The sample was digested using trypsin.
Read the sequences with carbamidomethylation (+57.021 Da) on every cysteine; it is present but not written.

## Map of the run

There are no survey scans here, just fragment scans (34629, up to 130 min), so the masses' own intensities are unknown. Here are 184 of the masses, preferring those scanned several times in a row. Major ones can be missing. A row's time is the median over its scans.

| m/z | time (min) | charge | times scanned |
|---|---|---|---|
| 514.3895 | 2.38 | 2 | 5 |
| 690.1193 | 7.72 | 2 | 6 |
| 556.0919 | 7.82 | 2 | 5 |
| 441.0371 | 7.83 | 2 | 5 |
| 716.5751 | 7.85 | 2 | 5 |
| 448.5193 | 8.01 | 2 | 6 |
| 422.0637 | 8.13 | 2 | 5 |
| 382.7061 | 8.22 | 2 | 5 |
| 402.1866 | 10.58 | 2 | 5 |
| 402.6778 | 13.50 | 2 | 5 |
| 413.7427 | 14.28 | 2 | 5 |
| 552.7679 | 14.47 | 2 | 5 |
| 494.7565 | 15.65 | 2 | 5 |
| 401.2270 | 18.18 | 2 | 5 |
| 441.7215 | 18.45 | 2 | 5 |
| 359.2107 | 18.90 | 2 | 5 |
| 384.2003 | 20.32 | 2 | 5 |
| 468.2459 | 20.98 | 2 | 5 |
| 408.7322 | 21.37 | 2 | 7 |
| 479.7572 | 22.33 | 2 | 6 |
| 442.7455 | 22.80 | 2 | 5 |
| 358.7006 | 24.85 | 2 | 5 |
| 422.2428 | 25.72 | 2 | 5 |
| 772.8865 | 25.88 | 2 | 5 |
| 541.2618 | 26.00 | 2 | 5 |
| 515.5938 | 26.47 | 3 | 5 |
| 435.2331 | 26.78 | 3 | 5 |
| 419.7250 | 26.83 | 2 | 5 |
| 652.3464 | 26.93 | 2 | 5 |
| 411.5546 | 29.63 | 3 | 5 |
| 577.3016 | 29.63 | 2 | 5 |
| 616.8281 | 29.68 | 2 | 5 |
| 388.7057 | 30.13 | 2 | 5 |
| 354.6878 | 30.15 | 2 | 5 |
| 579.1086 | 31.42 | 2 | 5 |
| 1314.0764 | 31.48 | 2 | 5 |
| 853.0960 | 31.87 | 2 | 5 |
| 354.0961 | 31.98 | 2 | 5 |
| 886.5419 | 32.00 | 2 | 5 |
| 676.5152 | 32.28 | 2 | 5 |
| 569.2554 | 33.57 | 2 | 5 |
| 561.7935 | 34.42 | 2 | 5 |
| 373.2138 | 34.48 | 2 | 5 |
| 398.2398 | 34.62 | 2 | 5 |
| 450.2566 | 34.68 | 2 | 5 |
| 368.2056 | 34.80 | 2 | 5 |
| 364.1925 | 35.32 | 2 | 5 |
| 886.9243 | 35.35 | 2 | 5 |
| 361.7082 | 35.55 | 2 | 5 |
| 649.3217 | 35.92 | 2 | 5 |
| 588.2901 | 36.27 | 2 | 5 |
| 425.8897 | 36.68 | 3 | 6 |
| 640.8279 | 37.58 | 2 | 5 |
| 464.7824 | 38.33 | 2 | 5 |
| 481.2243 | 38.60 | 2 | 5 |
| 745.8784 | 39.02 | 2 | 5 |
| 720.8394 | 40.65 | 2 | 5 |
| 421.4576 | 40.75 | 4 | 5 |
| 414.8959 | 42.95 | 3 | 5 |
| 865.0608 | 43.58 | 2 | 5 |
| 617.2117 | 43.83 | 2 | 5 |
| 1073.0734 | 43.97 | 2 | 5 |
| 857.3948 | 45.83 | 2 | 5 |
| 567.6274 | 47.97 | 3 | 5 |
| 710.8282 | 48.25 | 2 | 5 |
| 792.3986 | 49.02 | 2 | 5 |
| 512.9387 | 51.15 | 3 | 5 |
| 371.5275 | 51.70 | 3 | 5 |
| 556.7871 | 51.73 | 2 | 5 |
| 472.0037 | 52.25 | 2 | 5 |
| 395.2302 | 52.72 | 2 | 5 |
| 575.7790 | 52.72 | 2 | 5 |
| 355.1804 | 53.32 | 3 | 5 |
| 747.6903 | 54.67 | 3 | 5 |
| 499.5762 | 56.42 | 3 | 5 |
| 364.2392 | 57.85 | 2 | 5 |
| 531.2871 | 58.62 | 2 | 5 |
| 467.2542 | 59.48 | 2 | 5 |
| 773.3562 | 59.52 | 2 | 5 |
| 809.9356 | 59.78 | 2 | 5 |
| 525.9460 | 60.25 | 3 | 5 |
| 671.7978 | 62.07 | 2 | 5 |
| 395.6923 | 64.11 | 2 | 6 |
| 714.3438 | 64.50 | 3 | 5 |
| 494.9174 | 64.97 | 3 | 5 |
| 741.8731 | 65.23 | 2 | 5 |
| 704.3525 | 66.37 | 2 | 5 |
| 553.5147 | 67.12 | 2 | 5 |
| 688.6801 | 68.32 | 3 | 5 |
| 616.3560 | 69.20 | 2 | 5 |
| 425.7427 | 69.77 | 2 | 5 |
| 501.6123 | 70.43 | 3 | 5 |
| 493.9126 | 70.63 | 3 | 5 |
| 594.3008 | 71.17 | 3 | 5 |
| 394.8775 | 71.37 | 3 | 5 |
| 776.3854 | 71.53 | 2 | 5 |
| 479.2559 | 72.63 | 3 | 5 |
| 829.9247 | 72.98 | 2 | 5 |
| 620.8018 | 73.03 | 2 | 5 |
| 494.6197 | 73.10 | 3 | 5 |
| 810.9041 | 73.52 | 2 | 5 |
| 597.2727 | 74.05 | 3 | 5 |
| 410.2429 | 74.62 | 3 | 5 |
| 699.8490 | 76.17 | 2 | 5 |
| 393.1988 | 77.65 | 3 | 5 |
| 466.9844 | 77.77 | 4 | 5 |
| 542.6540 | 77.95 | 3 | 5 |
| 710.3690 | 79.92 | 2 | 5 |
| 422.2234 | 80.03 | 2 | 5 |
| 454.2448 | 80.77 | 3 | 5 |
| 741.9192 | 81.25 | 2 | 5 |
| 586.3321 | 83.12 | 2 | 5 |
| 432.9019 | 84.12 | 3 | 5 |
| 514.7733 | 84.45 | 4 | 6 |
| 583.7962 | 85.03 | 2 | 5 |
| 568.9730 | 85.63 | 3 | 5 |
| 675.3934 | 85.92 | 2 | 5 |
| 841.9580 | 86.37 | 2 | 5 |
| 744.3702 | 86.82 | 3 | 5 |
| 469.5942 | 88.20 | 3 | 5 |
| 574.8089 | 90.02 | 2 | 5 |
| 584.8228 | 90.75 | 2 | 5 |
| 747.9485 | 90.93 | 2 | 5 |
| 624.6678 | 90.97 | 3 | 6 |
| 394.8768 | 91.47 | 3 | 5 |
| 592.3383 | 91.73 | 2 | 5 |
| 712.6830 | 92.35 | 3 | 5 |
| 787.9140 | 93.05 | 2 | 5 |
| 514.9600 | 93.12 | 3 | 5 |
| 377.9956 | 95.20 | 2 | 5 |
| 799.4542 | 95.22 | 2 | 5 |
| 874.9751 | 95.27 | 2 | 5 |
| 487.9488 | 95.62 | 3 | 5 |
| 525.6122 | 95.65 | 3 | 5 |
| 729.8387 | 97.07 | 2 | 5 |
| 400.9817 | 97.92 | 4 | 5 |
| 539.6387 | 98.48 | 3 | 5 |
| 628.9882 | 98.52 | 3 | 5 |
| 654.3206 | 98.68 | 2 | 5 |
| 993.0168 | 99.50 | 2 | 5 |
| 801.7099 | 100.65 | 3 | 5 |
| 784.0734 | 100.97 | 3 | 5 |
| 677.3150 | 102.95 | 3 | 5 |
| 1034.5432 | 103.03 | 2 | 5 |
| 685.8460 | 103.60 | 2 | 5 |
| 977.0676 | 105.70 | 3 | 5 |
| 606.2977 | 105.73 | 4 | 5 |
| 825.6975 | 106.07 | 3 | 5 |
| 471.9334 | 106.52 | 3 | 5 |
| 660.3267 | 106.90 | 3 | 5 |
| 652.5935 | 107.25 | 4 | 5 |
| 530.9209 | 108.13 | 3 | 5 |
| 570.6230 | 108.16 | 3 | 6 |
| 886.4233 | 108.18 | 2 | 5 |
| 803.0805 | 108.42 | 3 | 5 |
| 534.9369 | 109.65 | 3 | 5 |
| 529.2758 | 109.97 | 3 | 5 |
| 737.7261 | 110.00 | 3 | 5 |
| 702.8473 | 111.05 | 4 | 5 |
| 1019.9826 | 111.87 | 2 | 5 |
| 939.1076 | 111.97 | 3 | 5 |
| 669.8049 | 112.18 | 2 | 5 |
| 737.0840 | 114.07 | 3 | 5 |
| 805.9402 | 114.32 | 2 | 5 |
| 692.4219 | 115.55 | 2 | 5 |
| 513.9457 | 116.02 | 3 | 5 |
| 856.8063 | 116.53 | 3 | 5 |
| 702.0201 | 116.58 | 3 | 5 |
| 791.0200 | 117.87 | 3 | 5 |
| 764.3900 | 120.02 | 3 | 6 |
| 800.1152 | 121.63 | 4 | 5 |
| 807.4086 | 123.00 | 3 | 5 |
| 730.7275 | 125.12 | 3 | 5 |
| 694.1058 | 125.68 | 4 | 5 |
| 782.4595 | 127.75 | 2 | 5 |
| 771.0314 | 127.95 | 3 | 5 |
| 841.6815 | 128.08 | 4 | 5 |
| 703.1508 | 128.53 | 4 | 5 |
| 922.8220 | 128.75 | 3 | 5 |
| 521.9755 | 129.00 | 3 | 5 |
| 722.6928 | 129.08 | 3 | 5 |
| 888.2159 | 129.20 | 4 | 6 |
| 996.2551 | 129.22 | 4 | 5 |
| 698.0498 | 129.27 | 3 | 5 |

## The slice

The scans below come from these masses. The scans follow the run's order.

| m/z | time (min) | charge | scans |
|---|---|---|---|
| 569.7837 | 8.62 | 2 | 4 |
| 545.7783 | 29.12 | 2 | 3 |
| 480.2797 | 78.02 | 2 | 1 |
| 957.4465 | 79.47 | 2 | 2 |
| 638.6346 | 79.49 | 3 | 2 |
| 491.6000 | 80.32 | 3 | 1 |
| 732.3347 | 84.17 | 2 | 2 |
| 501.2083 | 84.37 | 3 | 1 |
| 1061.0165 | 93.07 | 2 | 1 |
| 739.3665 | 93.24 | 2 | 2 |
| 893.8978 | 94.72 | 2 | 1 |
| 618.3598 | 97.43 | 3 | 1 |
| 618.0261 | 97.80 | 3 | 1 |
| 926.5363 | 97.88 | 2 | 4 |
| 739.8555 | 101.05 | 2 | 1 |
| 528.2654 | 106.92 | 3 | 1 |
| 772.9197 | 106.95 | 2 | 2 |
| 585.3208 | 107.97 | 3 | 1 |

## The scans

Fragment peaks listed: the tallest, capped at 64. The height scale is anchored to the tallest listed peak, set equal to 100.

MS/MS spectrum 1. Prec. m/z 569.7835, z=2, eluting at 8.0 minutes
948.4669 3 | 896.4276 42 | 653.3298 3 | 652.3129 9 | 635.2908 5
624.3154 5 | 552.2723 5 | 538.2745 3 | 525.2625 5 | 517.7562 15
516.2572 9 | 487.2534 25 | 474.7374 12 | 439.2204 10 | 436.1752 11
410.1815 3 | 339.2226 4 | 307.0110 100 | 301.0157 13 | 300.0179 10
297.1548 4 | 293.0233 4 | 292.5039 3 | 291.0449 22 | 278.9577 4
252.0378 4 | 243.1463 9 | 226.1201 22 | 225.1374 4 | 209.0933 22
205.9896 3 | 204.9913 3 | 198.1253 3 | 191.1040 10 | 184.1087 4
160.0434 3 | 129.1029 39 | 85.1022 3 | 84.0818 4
Top hit: NKGGSAHPAGATA
Chance of being right: 0.99
Fragment assignments: {"84.0818": "imm. K-NH3", "191.1040": "y_2", "225.1374": "b_2-H2O", "226.1201": "b_2-NH3", "243.1463": "b_2", "297.1548": "internal PAGA", "439.2204": "b_10(2+)", "474.7374": "b_11(2+)", "487.2534": "y_6", "516.2572": "b_12-H2O(2+)", "525.2625": "b_12(2+)", "624.3154": "y_7", "635.2908": "b_7-NH3", "652.3129": "b_7", "896.4276": "y_11", "948.4669": "b_11"}

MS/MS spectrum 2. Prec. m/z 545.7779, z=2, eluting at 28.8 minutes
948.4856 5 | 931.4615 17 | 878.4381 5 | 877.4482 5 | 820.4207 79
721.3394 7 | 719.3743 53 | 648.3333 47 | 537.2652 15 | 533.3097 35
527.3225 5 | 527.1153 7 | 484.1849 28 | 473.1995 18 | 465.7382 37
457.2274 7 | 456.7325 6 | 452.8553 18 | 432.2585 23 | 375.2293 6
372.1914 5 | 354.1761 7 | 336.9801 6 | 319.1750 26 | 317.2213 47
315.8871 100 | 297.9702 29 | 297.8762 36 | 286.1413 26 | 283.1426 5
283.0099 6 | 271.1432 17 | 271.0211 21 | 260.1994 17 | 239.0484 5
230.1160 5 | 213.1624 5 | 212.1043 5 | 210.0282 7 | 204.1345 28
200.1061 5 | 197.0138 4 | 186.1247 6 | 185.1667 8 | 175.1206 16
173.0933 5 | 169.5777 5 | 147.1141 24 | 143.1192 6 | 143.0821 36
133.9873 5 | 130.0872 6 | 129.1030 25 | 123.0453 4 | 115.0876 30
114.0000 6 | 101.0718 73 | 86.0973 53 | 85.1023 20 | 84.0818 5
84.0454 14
Top hit: AAQTADTLSGR
Chance of being right: 0.99
Fragment assignments: {"84.0454": "imm. Q-NH3", "86.0973": "imm. L/I", "101.0718": "imm. Q", "115.0876": "a_2", "143.0821": "b_2", "173.0933": "internal TA", "175.1206": "y_1", "200.1061": "internal AQ", "212.1043": "internal QT-H2O", "230.1160": "internal QT", "271.1432": "b_3", "319.1750": "y_3", "354.1761": "b_4-H2O", "372.1914": "b_4", "432.2585": "y_4", "465.7382": "y_9-H2O(2+)", "533.3097": "y_5", "537.2652": "parent-NH3(2+)", "648.3333": "y_6", "719.3743": "y_7", "820.4207": "y_8", "931.4615": "y_9-NH3", "948.4856": "y_9"}

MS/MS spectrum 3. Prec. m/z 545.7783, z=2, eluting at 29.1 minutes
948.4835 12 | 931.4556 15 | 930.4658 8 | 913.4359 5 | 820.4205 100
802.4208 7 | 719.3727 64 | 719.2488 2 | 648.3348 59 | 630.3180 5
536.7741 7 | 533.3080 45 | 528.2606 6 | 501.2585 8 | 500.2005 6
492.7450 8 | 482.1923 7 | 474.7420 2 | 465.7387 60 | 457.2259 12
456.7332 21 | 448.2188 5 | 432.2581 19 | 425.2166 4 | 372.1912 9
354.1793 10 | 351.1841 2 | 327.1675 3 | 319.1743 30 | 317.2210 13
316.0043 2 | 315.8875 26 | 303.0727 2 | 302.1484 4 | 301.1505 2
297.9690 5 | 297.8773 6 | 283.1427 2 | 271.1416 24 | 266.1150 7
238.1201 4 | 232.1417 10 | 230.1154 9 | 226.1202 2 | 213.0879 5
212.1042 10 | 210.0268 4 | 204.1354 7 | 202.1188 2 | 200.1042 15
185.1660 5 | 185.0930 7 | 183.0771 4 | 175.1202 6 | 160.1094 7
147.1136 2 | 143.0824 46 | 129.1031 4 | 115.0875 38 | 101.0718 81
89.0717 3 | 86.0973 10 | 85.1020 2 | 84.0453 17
The same precursor as scan 2 and at about the same time. Shared peaks include scan 2's y_1, y_3, y_4, y_5, y_6, y_7, y_8 and y_9.
Top hit: AAQTADTLSGR
Chance of being right: 0.99
Fragment assignments: {"84.0453": "imm. Q-NH3", "86.0973": "imm. L/I", "101.0718": "imm. Q", "115.0875": "a_2", "143.0824": "b_2", "175.1202": "y_1", "200.1042": "internal AQ", "202.1188": "internal QT-CO", "212.1042": "internal QT-H2O", "230.1154": "internal QT", "232.1417": "y_2", "271.1416": "b_3", "283.1427": "internal AQT-H2O", "301.1505": "internal AQT", "302.1484": "y_3-NH3", "319.1743": "y_3", "351.1841": "y_7-H2O(2+)", "354.1793": "b_4-H2O", "372.1912": "b_4", "425.2166": "b_5-H2O", "432.2581": "y_4", "465.7387": "y_9-H2O(2+)", "474.7420": "y_9(2+)", "501.2585": "y_10-H2O(2+)", "533.3080": "y_5", "536.7741": "parent-H2O(2+)", "630.3180": "y_6-H2O", "648.3348": "y_6", "719.3727": "y_7", "820.4205": "y_8", "930.4658": "y_9-H2O", "931.4556": "y_9-NH3", "948.4835": "y_9"}

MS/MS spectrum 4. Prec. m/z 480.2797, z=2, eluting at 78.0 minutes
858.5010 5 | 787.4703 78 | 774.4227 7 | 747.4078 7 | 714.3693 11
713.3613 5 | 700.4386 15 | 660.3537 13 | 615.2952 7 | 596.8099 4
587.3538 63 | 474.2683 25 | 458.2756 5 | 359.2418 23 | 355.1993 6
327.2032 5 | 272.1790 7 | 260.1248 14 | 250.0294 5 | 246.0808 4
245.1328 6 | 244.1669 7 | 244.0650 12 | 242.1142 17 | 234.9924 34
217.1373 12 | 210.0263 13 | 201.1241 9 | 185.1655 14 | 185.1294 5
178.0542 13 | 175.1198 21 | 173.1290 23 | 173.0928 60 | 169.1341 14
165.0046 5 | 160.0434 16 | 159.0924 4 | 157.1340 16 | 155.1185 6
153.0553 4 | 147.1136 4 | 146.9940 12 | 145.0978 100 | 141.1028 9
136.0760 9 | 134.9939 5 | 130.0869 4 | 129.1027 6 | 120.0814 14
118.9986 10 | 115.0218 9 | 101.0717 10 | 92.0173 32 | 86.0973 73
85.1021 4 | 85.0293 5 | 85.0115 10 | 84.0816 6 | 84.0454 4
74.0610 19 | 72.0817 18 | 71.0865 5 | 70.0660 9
Top hit: TASIIDAIR
Chance of being right: 0.99
Fragment assignments: {"74.0610": "a_1", "86.0973": "imm. L/I", "145.0978": "a_2", "157.1340": "internal AI-CO", "173.0928": "b_2", "173.1290": "internal SI-CO", "175.1198": "y_1", "185.1294": "internal AI", "201.1241": "internal SI", "242.1142": "b_3-H2O", "260.1248": "b_3", "355.1993": "b_4-H2O", "359.2418": "y_3", "474.2683": "y_4", "587.3538": "y_5", "700.4386": "y_6", "787.4703": "y_7", "858.5010": "y_8"}

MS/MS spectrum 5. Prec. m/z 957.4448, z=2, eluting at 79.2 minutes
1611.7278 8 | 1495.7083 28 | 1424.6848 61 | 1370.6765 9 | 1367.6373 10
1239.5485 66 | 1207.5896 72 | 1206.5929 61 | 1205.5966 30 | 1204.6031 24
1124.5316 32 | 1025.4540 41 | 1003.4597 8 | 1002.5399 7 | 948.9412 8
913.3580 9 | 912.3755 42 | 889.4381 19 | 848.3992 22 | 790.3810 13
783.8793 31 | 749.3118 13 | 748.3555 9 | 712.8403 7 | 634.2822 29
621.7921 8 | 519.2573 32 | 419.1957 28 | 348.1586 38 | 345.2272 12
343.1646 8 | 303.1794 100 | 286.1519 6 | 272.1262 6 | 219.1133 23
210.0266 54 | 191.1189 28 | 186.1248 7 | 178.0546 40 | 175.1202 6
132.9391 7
Top hit: AFEAAGKDVLYDDTDQR
Chance of being right: 0.99
Fragment assignments: {"175.1202": "y_1", "186.1248": "internal GK", "191.1189": "a_2", "219.1133": "b_2", "272.1262": "internal EAA", "286.1519": "y_2-NH3", "303.1794": "y_2", "348.1586": "b_3", "419.1957": "b_4", "519.2573": "y_4", "634.2822": "y_5", "712.8403": "y_12(2+)", "748.3555": "y_13(2+)", "749.3118": "y_6", "783.8793": "y_14(2+)", "790.3810": "b_8", "848.3992": "y_15(2+)", "889.4381": "b_9", "912.3755": "y_7", "948.9412": "parent-NH3(2+)", "1002.5399": "b_10", "1025.4540": "y_8", "1124.5316": "y_9", "1239.5485": "y_10", "1367.6373": "y_11", "1424.6848": "y_12", "1495.7083": "y_13", "1611.7278": "b_15"}

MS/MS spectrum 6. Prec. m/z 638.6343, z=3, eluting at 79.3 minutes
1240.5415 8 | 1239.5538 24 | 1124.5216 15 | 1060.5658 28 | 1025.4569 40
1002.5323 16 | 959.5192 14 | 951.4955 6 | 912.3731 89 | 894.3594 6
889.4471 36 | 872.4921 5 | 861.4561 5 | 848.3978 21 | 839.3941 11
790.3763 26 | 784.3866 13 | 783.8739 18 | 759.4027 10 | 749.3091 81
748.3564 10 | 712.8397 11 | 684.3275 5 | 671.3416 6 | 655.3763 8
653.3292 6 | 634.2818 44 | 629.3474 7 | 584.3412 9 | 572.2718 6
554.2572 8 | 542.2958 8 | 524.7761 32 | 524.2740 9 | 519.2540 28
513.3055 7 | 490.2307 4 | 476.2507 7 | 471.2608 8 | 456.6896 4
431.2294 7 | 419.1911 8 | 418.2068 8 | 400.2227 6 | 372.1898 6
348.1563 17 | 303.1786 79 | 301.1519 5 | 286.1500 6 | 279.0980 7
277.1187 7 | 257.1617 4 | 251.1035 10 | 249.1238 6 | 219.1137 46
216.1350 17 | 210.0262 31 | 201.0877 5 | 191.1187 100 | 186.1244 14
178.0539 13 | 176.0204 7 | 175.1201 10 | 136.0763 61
The same neutral mass as scan 5, in a different charge state and at about the same time. Shared peaks include that scan's y_7, y_8, y_9, y_10, y_12(2+), y_13(2+), y_14(2+) and y_15(2+).
Top hit: AFEAAGKDVLYDDTDQR
Chance of being right: 0.99
Fragment assignments: {"136.0763": "imm. Y", "175.1201": "y_1", "186.1244": "internal GK", "191.1187": "a_2", "201.0877": "internal EA", "219.1137": "b_2", "249.1238": "internal FE-CO", "251.1035": "internal YD-CO", "257.1617": "internal AGK", "277.1187": "internal FE", "279.0980": "internal YD", "286.1500": "y_2-NH3", "301.1519": "internal GKD", "303.1786": "y_2", "348.1563": "b_3", "372.1898": "internal AGKD", "400.2227": "internal GKDV", "418.2068": "y_3", "419.1911": "b_4", "456.6896": "y_7(2+)", "490.2307": "b_5", "519.2540": "y_4", "554.2572": "y_9-NH3(2+)", "634.2818": "y_5", "684.3275": "y_11(2+)", "712.8397": "y_12(2+)", "748.3564": "y_13(2+)", "749.3091": "y_6", "783.8739": "y_14(2+)", "790.3763": "b_8", "839.3941": "y_15-H2O(2+)", "848.3978": "y_15(2+)", "889.4471": "b_9", "894.3594": "y_7-H2O", "912.3731": "y_7", "1002.5323": "b_10", "1025.4569": "y_8", "1124.5216": "y_9", "1239.5538": "y_10"}

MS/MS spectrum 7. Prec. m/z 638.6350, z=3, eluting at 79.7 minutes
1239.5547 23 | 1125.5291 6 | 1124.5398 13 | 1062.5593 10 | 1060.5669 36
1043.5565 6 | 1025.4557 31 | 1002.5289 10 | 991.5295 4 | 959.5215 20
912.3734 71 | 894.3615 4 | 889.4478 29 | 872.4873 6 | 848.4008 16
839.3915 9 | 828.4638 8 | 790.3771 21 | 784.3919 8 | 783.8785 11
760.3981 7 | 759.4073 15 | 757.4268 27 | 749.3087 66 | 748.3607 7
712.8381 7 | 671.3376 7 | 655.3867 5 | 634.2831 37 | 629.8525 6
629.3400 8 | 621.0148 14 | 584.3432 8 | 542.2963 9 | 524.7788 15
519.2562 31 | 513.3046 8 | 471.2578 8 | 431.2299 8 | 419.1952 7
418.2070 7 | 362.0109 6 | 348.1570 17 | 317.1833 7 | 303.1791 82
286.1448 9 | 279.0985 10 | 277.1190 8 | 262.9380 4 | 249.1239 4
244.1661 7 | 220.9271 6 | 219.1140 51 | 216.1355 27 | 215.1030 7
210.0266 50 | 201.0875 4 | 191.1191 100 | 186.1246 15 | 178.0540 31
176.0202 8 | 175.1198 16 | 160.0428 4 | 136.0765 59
Same precursor as scan 6 and at about the same time. Shared peaks include that scan's y_6, y_7, y_8, y_10, y_12(2+), y_13(2+), y_14(2+) and y_15(2+).
Top hit: AFEAAGKDVLYDDTDQR
Chance of being right: 0.99
Fragment assignments: {"136.0765": "imm. Y", "175.1198": "y_1", "186.1246": "internal GK", "191.1191": "a_2", "201.0875": "internal EA", "215.1030": "internal DV", "219.1140": "b_2", "249.1239": "internal FE-CO", "277.1190": "internal FE", "279.0985": "internal YD", "303.1791": "y_2", "348.1570": "b_3", "418.2070": "y_3", "419.1952": "b_4", "519.2562": "y_4", "634.2831": "y_5", "712.8381": "y_12(2+)", "748.3607": "y_13(2+)", "749.3087": "y_6", "783.8785": "y_14(2+)", "790.3771": "b_8", "839.3915": "y_15-H2O(2+)", "848.4008": "y_15(2+)", "889.4478": "b_9", "894.3615": "y_7-H2O", "912.3734": "y_7", "1002.5289": "b_10", "1025.4557": "y_8", "1239.5547": "y_10"}

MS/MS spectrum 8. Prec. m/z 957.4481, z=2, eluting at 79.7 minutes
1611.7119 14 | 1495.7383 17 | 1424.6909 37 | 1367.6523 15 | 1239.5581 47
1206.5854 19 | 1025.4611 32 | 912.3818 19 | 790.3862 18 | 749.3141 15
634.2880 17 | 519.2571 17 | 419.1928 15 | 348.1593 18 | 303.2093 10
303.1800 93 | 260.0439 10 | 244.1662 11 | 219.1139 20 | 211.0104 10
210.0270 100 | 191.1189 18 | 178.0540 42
The same neutral mass as scan 6, in a different charge state and at about the same time. Shared peaks include that scan's b_8, y_2, y_4, y_5, y_6, y_7, y_8 and y_10.
Top hit: AFEAAGKDVLYDDTDQR
Chance of being right: 0.99
Fragment assignments: {"191.1189": "a_2", "219.1139": "b_2", "303.1800": "y_2", "348.1593": "b_3", "419.1928": "b_4", "519.2571": "y_4", "634.2880": "y_5", "749.3141": "y_6", "790.3862": "b_8", "912.3818": "y_7", "1025.4611": "y_8", "1239.5581": "y_10", "1367.6523": "y_11", "1424.6909": "y_12", "1495.7383": "y_13", "1611.7119": "b_15"}

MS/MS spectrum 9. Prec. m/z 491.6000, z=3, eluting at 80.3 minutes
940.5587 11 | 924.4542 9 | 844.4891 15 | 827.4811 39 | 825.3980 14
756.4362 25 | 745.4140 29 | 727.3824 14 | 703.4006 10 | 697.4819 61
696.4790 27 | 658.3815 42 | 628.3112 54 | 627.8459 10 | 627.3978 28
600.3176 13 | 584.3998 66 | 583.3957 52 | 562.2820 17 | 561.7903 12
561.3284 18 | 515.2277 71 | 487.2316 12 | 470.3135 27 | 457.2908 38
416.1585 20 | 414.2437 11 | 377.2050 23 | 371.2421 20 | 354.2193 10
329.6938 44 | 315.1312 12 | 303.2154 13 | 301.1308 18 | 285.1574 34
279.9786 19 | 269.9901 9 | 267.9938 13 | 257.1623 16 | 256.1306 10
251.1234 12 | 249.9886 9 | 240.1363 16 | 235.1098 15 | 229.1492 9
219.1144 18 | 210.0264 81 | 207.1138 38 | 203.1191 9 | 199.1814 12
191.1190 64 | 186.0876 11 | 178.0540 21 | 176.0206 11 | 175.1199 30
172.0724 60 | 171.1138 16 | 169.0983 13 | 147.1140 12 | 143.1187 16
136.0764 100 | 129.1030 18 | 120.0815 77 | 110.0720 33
Top hit: AFENALAEGLPGKR
Chance of being right: 0.98
Fragment assignments: {"120.0815": "imm. F", "175.1199": "y_1", "191.1190": "a_2", "219.1144": "b_2", "229.1492": "y_4(2+)", "303.2154": "y_2", "315.1312": "internal ENA", "414.2437": "y_8(2+)", "457.2908": "y_4", "515.2277": "b_5-H2O", "627.3978": "y_6", "627.8459": "y_12(2+)", "628.3112": "b_6-H2O", "756.4362": "y_7", "827.4811": "y_8", "940.5587": "y_9"}
Apparently also in the isolation window: HYDVIVSPAITEK (3+, m/z 491.27): y_1 147.1140, b_2 301.1308, y_3 377.2050, b_3 416.1585, y_5 561.3284, y_6 658.3815, b_6 727.3824, y_7 745.4140

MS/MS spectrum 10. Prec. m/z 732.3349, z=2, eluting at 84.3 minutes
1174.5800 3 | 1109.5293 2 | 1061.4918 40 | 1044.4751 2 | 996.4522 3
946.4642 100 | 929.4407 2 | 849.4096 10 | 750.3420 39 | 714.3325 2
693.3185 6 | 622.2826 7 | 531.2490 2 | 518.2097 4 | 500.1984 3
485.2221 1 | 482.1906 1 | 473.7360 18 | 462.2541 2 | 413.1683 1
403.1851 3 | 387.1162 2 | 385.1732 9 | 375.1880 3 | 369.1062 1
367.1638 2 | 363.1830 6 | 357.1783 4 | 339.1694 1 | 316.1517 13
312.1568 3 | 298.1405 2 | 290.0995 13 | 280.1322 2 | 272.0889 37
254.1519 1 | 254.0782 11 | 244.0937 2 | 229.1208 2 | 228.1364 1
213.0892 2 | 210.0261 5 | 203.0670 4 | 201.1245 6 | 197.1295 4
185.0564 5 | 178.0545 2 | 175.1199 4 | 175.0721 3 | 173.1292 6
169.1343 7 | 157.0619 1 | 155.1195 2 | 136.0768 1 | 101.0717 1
Top hit: DSSIDPVGACVGMR
Chance of being right: 0.99
Fragment assignments: {"169.1343": "internal PV-CO", "173.1292": "internal SI-CO", "175.0721": "a_2", "175.1199": "y_1", "185.0564": "b_2-H2O", "197.1295": "internal PV", "201.1245": "internal SI", "203.0670": "b_2", "213.0892": "internal DP", "228.1364": "internal VGA", "229.1208": "internal ID", "254.1519": "internal PVG", "272.0889": "b_3-H2O", "290.0995": "b_3", "298.1405": "internal SID-H2O", "312.1568": "internal DPV", "316.1517": "internal SID", "363.1830": "y_3", "367.1638": "y_7-NH3(2+)", "375.1880": "a_4", "385.1732": "b_4-H2O", "403.1851": "b_4", "462.2541": "y_4", "473.7360": "y_9(2+)", "485.2221": "internal PVGAC", "500.1984": "b_5-H2O", "518.2097": "b_5", "531.2490": "y_10(2+)", "622.2826": "y_5", "693.3185": "y_6", "714.3325": "b_7", "750.3420": "y_7", "849.4096": "y_8", "929.4407": "y_9-NH3", "946.4642": "y_9", "1061.4918": "y_10", "1174.5800": "y_11"}

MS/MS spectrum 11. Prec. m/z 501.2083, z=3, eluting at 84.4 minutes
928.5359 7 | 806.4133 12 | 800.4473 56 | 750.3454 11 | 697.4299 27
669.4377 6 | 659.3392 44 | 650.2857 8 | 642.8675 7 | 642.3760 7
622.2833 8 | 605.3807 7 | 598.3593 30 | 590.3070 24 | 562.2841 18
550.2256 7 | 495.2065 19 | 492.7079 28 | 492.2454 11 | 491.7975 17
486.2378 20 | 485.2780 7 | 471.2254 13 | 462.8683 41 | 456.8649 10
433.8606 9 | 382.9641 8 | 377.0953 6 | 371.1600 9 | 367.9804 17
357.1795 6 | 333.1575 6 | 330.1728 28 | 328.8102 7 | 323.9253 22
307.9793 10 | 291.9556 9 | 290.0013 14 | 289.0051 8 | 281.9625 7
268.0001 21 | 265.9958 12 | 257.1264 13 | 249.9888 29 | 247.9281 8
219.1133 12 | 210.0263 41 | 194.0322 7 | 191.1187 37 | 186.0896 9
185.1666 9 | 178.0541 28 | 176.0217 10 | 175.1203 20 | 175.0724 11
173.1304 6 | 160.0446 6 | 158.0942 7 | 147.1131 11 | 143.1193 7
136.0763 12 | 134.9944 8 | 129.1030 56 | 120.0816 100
Top hit: DSSIDPVGACVGMR, carrying a calcium ion in place of two protons (+37.947 Da) at an undetermined site
Chance of being right: 0.40
Not ruled out: other (0.60)
Fragment assignments: {"158.0942": "y_1-NH3", "175.0724": "a_2", "175.1203": "y_1", "433.8606": "y_12(3+)", "462.8683": "y_13(3+)", "495.2065": "parent-H2O(3+)", "550.2256": "y_10(2+)", "622.2833": "y_5", "650.2857": "y_12(2+)", "750.3454": "y_7"}

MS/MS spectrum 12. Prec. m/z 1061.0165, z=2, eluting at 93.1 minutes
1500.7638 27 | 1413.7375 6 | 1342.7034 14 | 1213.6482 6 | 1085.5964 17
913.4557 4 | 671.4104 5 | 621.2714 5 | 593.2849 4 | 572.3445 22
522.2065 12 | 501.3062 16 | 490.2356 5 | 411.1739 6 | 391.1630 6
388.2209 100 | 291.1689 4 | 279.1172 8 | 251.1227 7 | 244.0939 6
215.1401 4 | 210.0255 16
Top hit: MFDQVSAEQGSAQAVALPGSK
Chance of being right: 0.99
Fragment assignments: {"244.0939": "internal DQ", "251.1227": "a_2", "279.1172": "b_2", "291.1689": "y_3", "388.2209": "y_4", "391.1630": "internal FDQ", "501.3062": "y_5", "522.2065": "b_4", "572.3445": "y_6", "621.2714": "b_5", "671.4104": "y_7", "913.4557": "y_19-NH3(2+)", "1085.5964": "y_12", "1213.6482": "y_13", "1342.7034": "y_14", "1413.7375": "y_15", "1500.7638": "y_16"}

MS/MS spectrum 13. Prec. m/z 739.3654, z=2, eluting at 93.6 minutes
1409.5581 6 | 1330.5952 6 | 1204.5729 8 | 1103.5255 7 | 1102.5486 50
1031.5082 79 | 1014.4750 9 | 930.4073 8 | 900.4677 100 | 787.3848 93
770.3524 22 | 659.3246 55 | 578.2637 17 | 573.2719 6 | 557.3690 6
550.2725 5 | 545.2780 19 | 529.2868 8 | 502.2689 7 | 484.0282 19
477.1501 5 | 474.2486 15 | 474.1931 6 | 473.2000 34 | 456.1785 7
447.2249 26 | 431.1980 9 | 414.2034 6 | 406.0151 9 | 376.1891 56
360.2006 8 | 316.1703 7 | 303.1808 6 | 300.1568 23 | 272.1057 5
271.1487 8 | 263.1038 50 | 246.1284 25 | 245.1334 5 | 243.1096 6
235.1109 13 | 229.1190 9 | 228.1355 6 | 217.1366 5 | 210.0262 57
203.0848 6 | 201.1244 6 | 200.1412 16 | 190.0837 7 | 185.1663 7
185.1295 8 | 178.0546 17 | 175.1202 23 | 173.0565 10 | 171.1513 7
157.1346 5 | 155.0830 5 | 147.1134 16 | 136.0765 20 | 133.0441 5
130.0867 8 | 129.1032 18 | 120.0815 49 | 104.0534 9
Top hit: FDLAMIQNANGQR
Chance of being right: 0.99
Fragment assignments: {"104.0534": "imm. M", "120.0815": "imm. F", "157.1346": "internal LA-CO", "175.1202": "y_1", "185.1295": "internal LA", "201.1244": "internal DL-CO", "203.0848": "internal AM", "217.1366": "internal MI-CO", "229.1190": "internal DL", "235.1109": "a_2", "243.1096": "internal QN", "245.1334": "internal MI", "263.1038": "b_2", "300.1568": "internal DLA", "303.1808": "y_2", "316.1703": "internal LAM", "360.2006": "y_3", "376.1891": "b_3", "431.1980": "internal DLAM", "447.2249": "b_4", "474.2486": "y_4", "545.2780": "y_5", "550.2725": "a_5", "578.2637": "b_5", "659.3246": "y_6", "770.3524": "y_7-NH3", "787.3848": "y_7", "900.4677": "y_8", "1014.4750": "y_9-NH3", "1031.5082": "y_9", "1102.5486": "y_10"}

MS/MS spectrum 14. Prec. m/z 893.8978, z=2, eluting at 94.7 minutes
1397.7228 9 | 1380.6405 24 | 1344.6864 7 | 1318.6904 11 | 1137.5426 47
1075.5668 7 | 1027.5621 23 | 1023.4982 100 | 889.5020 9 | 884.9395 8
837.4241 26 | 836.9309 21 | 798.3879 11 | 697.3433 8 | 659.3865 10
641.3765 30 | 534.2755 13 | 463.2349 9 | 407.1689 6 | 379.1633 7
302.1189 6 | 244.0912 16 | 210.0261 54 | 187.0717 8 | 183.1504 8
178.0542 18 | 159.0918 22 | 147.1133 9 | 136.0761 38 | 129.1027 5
Top hit: DAGYGWNPQTYACGVK
Chance of being right: 0.99
Fragment assignments: {"129.1027": "y_1-H2O", "136.0761": "imm. Y", "147.1133": "y_1", "159.0918": "imm. W", "187.0717": "b_2", "244.0912": "b_3", "463.2349": "y_4", "534.2755": "y_5", "697.3433": "y_6", "798.3879": "y_7", "1023.4982": "y_9", "1137.5426": "y_10", "1380.6405": "y_12"}

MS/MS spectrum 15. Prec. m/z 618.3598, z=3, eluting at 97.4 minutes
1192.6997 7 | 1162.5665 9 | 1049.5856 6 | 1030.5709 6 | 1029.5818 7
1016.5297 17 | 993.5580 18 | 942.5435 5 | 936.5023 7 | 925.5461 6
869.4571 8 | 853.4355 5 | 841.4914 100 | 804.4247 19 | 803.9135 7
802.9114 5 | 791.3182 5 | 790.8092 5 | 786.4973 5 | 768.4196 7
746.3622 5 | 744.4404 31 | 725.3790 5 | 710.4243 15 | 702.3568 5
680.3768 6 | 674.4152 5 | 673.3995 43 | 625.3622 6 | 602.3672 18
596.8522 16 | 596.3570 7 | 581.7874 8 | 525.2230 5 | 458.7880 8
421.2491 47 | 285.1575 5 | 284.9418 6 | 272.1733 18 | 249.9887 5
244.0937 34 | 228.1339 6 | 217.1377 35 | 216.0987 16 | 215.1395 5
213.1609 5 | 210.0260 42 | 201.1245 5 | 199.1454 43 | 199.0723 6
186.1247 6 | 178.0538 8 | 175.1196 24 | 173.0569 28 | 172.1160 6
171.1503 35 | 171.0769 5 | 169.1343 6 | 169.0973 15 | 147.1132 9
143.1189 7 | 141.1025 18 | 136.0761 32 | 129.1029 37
Top hit: VVVGQGGILSTPAASNLIR at M+1
Chance of being right: 0.99
Fragment assignments: {"141.1025": "internal PA-CO", "169.0973": "internal PA", "171.1503": "a_2", "175.1196": "y_1", "199.1454": "b_2", "201.1245": "internal LS", "228.1339": "internal NL", "285.1575": "internal VGQ", "421.2491": "y_8(2+)", "602.3672": "y_5", "673.3995": "y_6", "710.4243": "b_8", "744.4404": "y_7", "841.4914": "y_8", "942.5435": "y_9", "1029.5818": "y_10"}

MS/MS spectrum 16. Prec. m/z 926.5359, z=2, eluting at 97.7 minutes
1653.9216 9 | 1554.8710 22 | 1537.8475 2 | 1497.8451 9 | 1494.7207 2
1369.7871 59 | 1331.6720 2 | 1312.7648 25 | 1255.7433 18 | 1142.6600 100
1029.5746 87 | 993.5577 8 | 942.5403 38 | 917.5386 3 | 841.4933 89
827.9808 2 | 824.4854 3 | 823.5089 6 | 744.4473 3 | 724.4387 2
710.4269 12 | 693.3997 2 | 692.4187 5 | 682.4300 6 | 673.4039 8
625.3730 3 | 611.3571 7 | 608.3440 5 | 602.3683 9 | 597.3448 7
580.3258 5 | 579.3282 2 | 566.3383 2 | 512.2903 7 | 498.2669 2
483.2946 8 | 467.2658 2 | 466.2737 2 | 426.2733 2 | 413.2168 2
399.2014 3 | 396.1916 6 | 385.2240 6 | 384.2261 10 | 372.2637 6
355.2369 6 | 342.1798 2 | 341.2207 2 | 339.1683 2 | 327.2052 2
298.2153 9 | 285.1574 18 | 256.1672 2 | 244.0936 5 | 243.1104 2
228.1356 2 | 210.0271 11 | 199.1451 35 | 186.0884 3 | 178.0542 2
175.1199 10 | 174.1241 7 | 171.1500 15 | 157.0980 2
Top hit: VVVGQGGILSTPAASNLIR
Chance of being right: 0.99
Fragment assignments: {"157.0980": "internal VG", "171.1500": "a_2", "175.1199": "y_1", "186.0884": "internal GQ", "199.1451": "b_2", "228.1356": "internal NL", "243.1104": "internal GQG", "256.1672": "internal VVG", "285.1574": "internal VGQ", "298.2153": "b_3", "341.2207": "internal NLI", "342.1798": "internal VGQG", "355.2369": "b_4", "384.2261": "internal VVGQ", "466.2737": "b_5-NH3", "483.2946": "b_5", "579.3282": "b_7-H2O", "597.3448": "b_7", "602.3683": "y_5", "673.4039": "y_6", "682.4300": "a_8", "692.4187": "b_8-H2O", "693.3997": "b_8-NH3", "710.4269": "b_8", "744.4473": "y_7", "823.5089": "b_9", "841.4933": "y_8", "917.5386": "parent-H2O(2+)", "942.5403": "y_9", "1029.5746": "y_10", "1142.6600": "y_11", "1255.7433": "y_12", "1312.7648": "y_13", "1369.7871": "y_14", "1497.8451": "y_15", "1537.8475": "y_16-NH3", "1554.8710": "y_16"}

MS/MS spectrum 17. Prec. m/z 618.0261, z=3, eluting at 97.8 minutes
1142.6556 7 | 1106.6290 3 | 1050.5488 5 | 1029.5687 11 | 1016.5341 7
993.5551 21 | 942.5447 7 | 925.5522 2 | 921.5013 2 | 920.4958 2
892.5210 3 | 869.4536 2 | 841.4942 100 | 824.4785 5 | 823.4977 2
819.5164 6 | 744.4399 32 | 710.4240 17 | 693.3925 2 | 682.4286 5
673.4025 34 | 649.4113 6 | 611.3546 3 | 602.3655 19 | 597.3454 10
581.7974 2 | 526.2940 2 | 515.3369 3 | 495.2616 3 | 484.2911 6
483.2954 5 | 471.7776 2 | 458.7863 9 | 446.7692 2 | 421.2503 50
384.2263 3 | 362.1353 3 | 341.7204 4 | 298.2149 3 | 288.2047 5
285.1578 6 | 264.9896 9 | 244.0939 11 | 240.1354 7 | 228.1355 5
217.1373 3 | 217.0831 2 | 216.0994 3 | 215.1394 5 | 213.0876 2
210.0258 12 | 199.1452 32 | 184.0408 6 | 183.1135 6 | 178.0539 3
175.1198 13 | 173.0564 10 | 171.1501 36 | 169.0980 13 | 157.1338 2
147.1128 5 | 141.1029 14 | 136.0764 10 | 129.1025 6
Same neutral mass as scan 16, at another charge and at about the same time. Recurring here: scan 16's y_1, y_5, y_6, y_7, y_8, y_9, y_10 and y_11.
Top hit: VVVGQGGILSTPAASNLIR
Chance of being right: 0.99
Fragment assignments: {"141.1029": "internal PA-CO", "169.0980": "internal PA", "171.1501": "a_2", "175.1198": "y_1", "199.1452": "b_2", "228.1355": "internal NL", "240.1354": "internal PAA", "285.1578": "internal VGQ", "288.2047": "y_2", "298.2149": "b_3", "384.2263": "internal VVGQ", "421.2503": "y_8(2+)", "471.7776": "y_9(2+)", "483.2954": "b_5", "515.3369": "y_4", "602.3655": "y_5", "673.4025": "y_6", "682.4286": "a_8", "693.3925": "b_8-NH3", "710.4240": "b_8", "744.4399": "y_7", "841.4942": "y_8", "942.5447": "y_9", "1029.5687": "y_10", "1142.6556": "y_11"}

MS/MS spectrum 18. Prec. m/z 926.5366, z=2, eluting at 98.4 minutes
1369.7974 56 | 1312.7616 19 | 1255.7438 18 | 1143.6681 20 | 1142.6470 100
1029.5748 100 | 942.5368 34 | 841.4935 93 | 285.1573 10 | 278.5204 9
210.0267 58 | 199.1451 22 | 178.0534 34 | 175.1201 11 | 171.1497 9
The same precursor as scan 16. The peaks in common include that scan's b_2, y_1, y_8, y_9, y_10, y_12, y_13 and y_14.
Top hit: VVVGQGGILSTPAASNLIR
Chance of being right: 0.99
Fragment assignments: {"171.1497": "a_2", "175.1201": "y_1", "199.1451": "b_2", "285.1573": "internal VGQ", "841.4935": "y_8", "942.5368": "y_9", "1029.5748": "y_10", "1255.7438": "y_12", "1312.7616": "y_13", "1369.7974": "y_14"}

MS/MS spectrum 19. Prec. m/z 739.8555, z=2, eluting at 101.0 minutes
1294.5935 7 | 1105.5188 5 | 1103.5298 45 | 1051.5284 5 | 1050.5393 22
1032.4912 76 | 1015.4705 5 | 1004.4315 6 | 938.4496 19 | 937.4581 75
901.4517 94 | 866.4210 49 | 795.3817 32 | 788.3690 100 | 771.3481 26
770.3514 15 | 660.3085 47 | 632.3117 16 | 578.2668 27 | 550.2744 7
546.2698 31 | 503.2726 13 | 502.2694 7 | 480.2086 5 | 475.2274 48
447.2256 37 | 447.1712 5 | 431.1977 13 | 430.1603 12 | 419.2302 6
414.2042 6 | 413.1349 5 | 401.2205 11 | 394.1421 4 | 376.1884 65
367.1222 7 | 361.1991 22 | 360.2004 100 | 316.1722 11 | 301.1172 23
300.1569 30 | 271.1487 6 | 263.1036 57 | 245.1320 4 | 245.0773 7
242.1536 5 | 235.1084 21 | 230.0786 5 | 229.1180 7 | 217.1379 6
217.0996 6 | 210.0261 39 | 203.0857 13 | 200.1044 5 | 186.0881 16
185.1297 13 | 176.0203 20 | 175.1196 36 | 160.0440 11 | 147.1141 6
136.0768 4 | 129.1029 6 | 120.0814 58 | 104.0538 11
Compared with scan 13, this peptide measures about 0.98 Da heavier. Recurring here: that scan's b_2, b_3, b_4, b_5, y_1 and y_3. Shifted by that mass: scan 13's y_4 to 475.2274, y_5 to 546.2698, y_6 to 660.3085, y_7 to 788.3690, y_8 to 901.4517.
Top hit: FDLAMIQNAN(+0.98)GQR
Chance of being right: 0.99
Fragment assignments: {"104.0538": "imm. M", "120.0814": "imm. F", "175.1196": "y_1", "185.1297": "internal LA", "186.0881": "internal NA", "203.0857": "internal AM", "217.1379": "internal MI-CO", "229.1180": "internal DL", "235.1084": "a_2", "245.1320": "internal MI", "263.1036": "b_2", "300.1569": "internal DLA", "301.1172": "internal NAN(+0.98)", "316.1722": "internal LAM", "360.2004": "y_3", "376.1884": "b_3", "419.2302": "a_4", "431.1977": "internal DLAM", "447.2256": "b_4", "475.2274": "y_4", "546.2698": "y_5", "550.2744": "a_5", "578.2668": "b_5", "660.3085": "y_6", "771.3481": "y_7-NH3", "788.3690": "y_7", "901.4517": "y_8", "1015.4705": "y_9-NH3", "1032.4912": "y_9", "1103.5298": "y_10"}

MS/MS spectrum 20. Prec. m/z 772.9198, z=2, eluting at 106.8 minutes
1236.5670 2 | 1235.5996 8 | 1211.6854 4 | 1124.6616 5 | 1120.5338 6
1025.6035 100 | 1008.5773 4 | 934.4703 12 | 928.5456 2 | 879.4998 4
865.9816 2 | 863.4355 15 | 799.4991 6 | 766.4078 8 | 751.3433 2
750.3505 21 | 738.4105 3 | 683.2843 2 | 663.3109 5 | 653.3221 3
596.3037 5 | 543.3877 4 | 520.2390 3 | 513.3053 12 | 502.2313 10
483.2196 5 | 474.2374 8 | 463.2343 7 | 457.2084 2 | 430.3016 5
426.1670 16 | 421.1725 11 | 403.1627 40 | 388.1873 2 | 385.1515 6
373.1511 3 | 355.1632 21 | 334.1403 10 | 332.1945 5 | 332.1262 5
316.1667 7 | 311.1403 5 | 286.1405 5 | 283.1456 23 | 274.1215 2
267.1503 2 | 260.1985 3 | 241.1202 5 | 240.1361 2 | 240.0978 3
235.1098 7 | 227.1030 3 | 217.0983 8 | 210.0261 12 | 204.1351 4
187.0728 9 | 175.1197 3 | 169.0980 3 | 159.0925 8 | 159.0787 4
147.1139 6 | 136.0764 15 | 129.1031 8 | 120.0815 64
Top hit: ADFSVPEQQLGLLK
Chance of being right: 0.99
Fragment assignments: {"120.0815": "imm. F", "129.1031": "y_1-H2O", "147.1139": "y_1", "159.0787": "a_2", "187.0728": "b_2", "217.0983": "internal FS-H2O", "227.1030": "internal PE", "235.1098": "internal FS", "260.1985": "y_2", "334.1403": "b_3", "355.1632": "internal PEQ", "403.1627": "b_4-H2O", "421.1725": "b_4", "430.3016": "y_4", "483.2196": "internal PEQQ", "502.2313": "b_5-H2O", "513.3053": "y_9(2+)", "520.2390": "b_5", "543.3877": "y_5", "596.3037": "internal PEQQL", "653.3221": "internal PEQQLG", "799.4991": "y_7", "928.5456": "y_8", "1008.5773": "y_9-NH3", "1025.6035": "y_9", "1124.6616": "y_10", "1211.6854": "y_11"}
Apparently also in the isolation window: FYDWALSAEMQGK (2+, m/z 773.36): y_2 204.1351, b_2 311.1403, y_3 332.1945, b_3 426.1670, y_4 463.2343, y_6 663.3109, b_5 683.2843, y_7 750.3505, y_8 863.4355, y_9 934.4703

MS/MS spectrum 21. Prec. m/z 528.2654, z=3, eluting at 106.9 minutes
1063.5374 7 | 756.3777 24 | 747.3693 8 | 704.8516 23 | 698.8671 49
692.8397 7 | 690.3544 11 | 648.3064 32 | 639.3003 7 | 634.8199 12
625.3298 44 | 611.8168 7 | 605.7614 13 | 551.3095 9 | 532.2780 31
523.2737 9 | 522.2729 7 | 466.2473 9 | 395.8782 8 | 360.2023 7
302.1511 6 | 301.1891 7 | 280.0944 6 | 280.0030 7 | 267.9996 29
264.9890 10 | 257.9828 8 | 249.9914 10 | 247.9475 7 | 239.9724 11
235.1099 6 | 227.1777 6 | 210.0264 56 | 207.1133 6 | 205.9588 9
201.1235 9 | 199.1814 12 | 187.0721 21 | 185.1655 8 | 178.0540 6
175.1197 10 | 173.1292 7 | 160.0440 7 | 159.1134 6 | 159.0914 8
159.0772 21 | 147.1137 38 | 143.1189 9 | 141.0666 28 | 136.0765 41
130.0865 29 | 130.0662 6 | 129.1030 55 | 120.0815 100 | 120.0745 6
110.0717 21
Top hit: ADFSVPEQQLGLLK, carrying a calcium ion in place of two protons (+37.947 Da) at an undetermined site
Chance of being right: 0.40
Not ruled out: other (0.60)
Fragment assignments: {"120.0815": "imm. F", "129.1030": "y_1-H2O", "130.0865": "y_1-NH3", "147.1137": "y_1", "159.0772": "a_2", "187.0721": "b_2", "199.1814": "internal LL-CO", "207.1133": "internal FS-CO", "227.1777": "internal LL", "235.1099": "internal FS", "466.2473": "y_12(3+)", "523.2737": "y_9-H2O(2+)", "532.2780": "y_9(2+)", "625.3298": "y_11(2+)", "690.3544": "y_12-NH3(2+)", "698.8671": "y_12(2+)", "747.3693": "y_13-H2O(2+)", "756.3777": "y_13(2+)"}

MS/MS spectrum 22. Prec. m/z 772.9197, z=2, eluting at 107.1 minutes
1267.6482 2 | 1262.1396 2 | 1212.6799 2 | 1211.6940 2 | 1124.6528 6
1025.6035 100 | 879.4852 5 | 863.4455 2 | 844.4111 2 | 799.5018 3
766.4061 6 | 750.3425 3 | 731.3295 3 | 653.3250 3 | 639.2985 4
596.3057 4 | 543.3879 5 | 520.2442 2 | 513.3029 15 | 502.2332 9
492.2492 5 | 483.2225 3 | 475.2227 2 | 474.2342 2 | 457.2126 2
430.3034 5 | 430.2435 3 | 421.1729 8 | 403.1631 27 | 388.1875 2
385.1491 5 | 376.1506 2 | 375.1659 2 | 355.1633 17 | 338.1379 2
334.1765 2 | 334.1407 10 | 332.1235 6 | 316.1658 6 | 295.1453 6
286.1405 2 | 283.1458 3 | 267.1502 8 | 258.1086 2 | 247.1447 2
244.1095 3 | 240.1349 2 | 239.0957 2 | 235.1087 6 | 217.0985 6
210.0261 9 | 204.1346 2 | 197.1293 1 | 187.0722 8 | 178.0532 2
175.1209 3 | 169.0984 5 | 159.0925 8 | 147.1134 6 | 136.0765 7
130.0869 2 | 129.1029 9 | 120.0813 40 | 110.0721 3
The same precursor as scan 20 and at about the same time. Shared peaks include that scan's b_5, y_1, y_4, y_5, y_7, y_9, y_9(2+) and y_11.
Top hit: ADFSVPEQQLGLLK
Chance of being right: 0.99
Fragment assignments: {"120.0813": "imm. F", "129.1029": "y_1-H2O", "130.0869": "y_1-NH3", "147.1134": "y_1", "187.0722": "b_2", "197.1293": "internal VP", "217.0985": "internal FS-H2O", "235.1087": "internal FS", "258.1086": "internal EQ", "316.1658": "internal FSV-H2O", "334.1407": "b_3", "334.1765": "internal FSV", "355.1633": "internal PEQ", "403.1631": "b_4-H2O", "421.1729": "b_4", "430.3034": "y_4", "483.2225": "internal PEQQ", "492.2492": "a_5", "502.2332": "b_5-H2O", "513.3029": "y_9(2+)", "520.2442": "b_5", "543.3879": "y_5", "596.3057": "internal PEQQL", "653.3250": "internal PEQQLG", "799.5018": "y_7", "1025.6035": "y_9", "1211.6940": "y_11", "1267.6482": "b_12-H2O"}

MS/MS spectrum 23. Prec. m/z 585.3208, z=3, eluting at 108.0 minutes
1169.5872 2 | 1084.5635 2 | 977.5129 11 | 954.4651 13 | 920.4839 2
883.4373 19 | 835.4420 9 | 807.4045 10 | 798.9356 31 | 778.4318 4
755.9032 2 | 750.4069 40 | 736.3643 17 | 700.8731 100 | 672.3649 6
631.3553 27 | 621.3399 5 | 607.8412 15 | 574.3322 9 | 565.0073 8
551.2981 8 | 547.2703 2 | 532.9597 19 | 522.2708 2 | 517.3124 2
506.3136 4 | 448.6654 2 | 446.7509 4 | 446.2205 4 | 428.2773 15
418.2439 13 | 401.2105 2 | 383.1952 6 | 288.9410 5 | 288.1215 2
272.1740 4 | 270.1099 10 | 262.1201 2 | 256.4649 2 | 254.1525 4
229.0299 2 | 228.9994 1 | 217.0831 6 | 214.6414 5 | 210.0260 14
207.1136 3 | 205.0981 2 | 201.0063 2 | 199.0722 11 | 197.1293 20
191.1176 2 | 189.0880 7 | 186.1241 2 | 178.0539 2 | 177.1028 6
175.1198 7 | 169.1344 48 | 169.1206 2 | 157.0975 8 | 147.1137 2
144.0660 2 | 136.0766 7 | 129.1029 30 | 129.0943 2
Top hit: GVPVGEITACILDRPR at M+1
Chance of being right: 0.99
Fragment assignments: {"129.1029": "a_2", "157.0975": "b_2", "169.1344": "internal VP-CO", "175.1198": "y_1", "197.1293": "internal VP", "214.6414": "y_3(2+)", "254.1525": "b_3", "272.1740": "y_2", "383.1952": "internal PVGE", "428.2773": "y_3", "532.9597": "y_14(3+)", "551.2981": "y_9(2+)", "607.8412": "y_10(2+)", "672.3649": "y_11(2+)", "700.8731": "y_12(2+)", "750.4069": "y_13(2+)", "798.9356": "y_14(2+)", "1084.5635": "y_9-NH3"}

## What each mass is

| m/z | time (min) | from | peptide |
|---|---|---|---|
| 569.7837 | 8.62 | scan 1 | NKGGSAHPAGATA |
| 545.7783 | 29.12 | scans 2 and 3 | AAQTADTLSGR |
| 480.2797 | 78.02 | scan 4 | TASIIDAIR |
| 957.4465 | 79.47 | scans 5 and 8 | AFEAAGKDVLYDDTDQR |
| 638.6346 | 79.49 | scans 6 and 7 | AFEAAGKDVLYDDTDQR |
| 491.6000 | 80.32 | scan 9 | AFENALAEGLPGKR |
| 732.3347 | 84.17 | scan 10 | DSSIDPVGACVGMR |
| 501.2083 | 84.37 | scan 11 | DSSIDPVGACVGMR with a calcium ion in place of two protons (+37.947 Da) (unlocalised) (only a guess) |
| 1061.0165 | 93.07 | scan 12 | MFDQVSAEQGSAQAVALPGSK |
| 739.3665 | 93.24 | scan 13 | FDLAMIQNANGQR |
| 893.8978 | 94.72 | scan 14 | DAGYGWNPQTYACGVK |
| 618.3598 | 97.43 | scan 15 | VVVGQGGILSTPAASNLIR at M+1 |
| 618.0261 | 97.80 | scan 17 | VVVGQGGILSTPAASNLIR |
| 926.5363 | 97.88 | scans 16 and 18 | VVVGQGGILSTPAASNLIR |
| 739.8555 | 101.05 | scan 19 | FDLAMIQNAN(+0.98)GQR |
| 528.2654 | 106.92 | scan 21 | ADFSVPEQQLGLLK, carrying a calcium ion in place of two protons (+37.947 Da) at an undetermined site (only a guess) |
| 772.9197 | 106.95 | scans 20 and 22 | ADFSVPEQQLGLLK |
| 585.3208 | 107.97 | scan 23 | GVPVGEITACILDRPR at M+1 |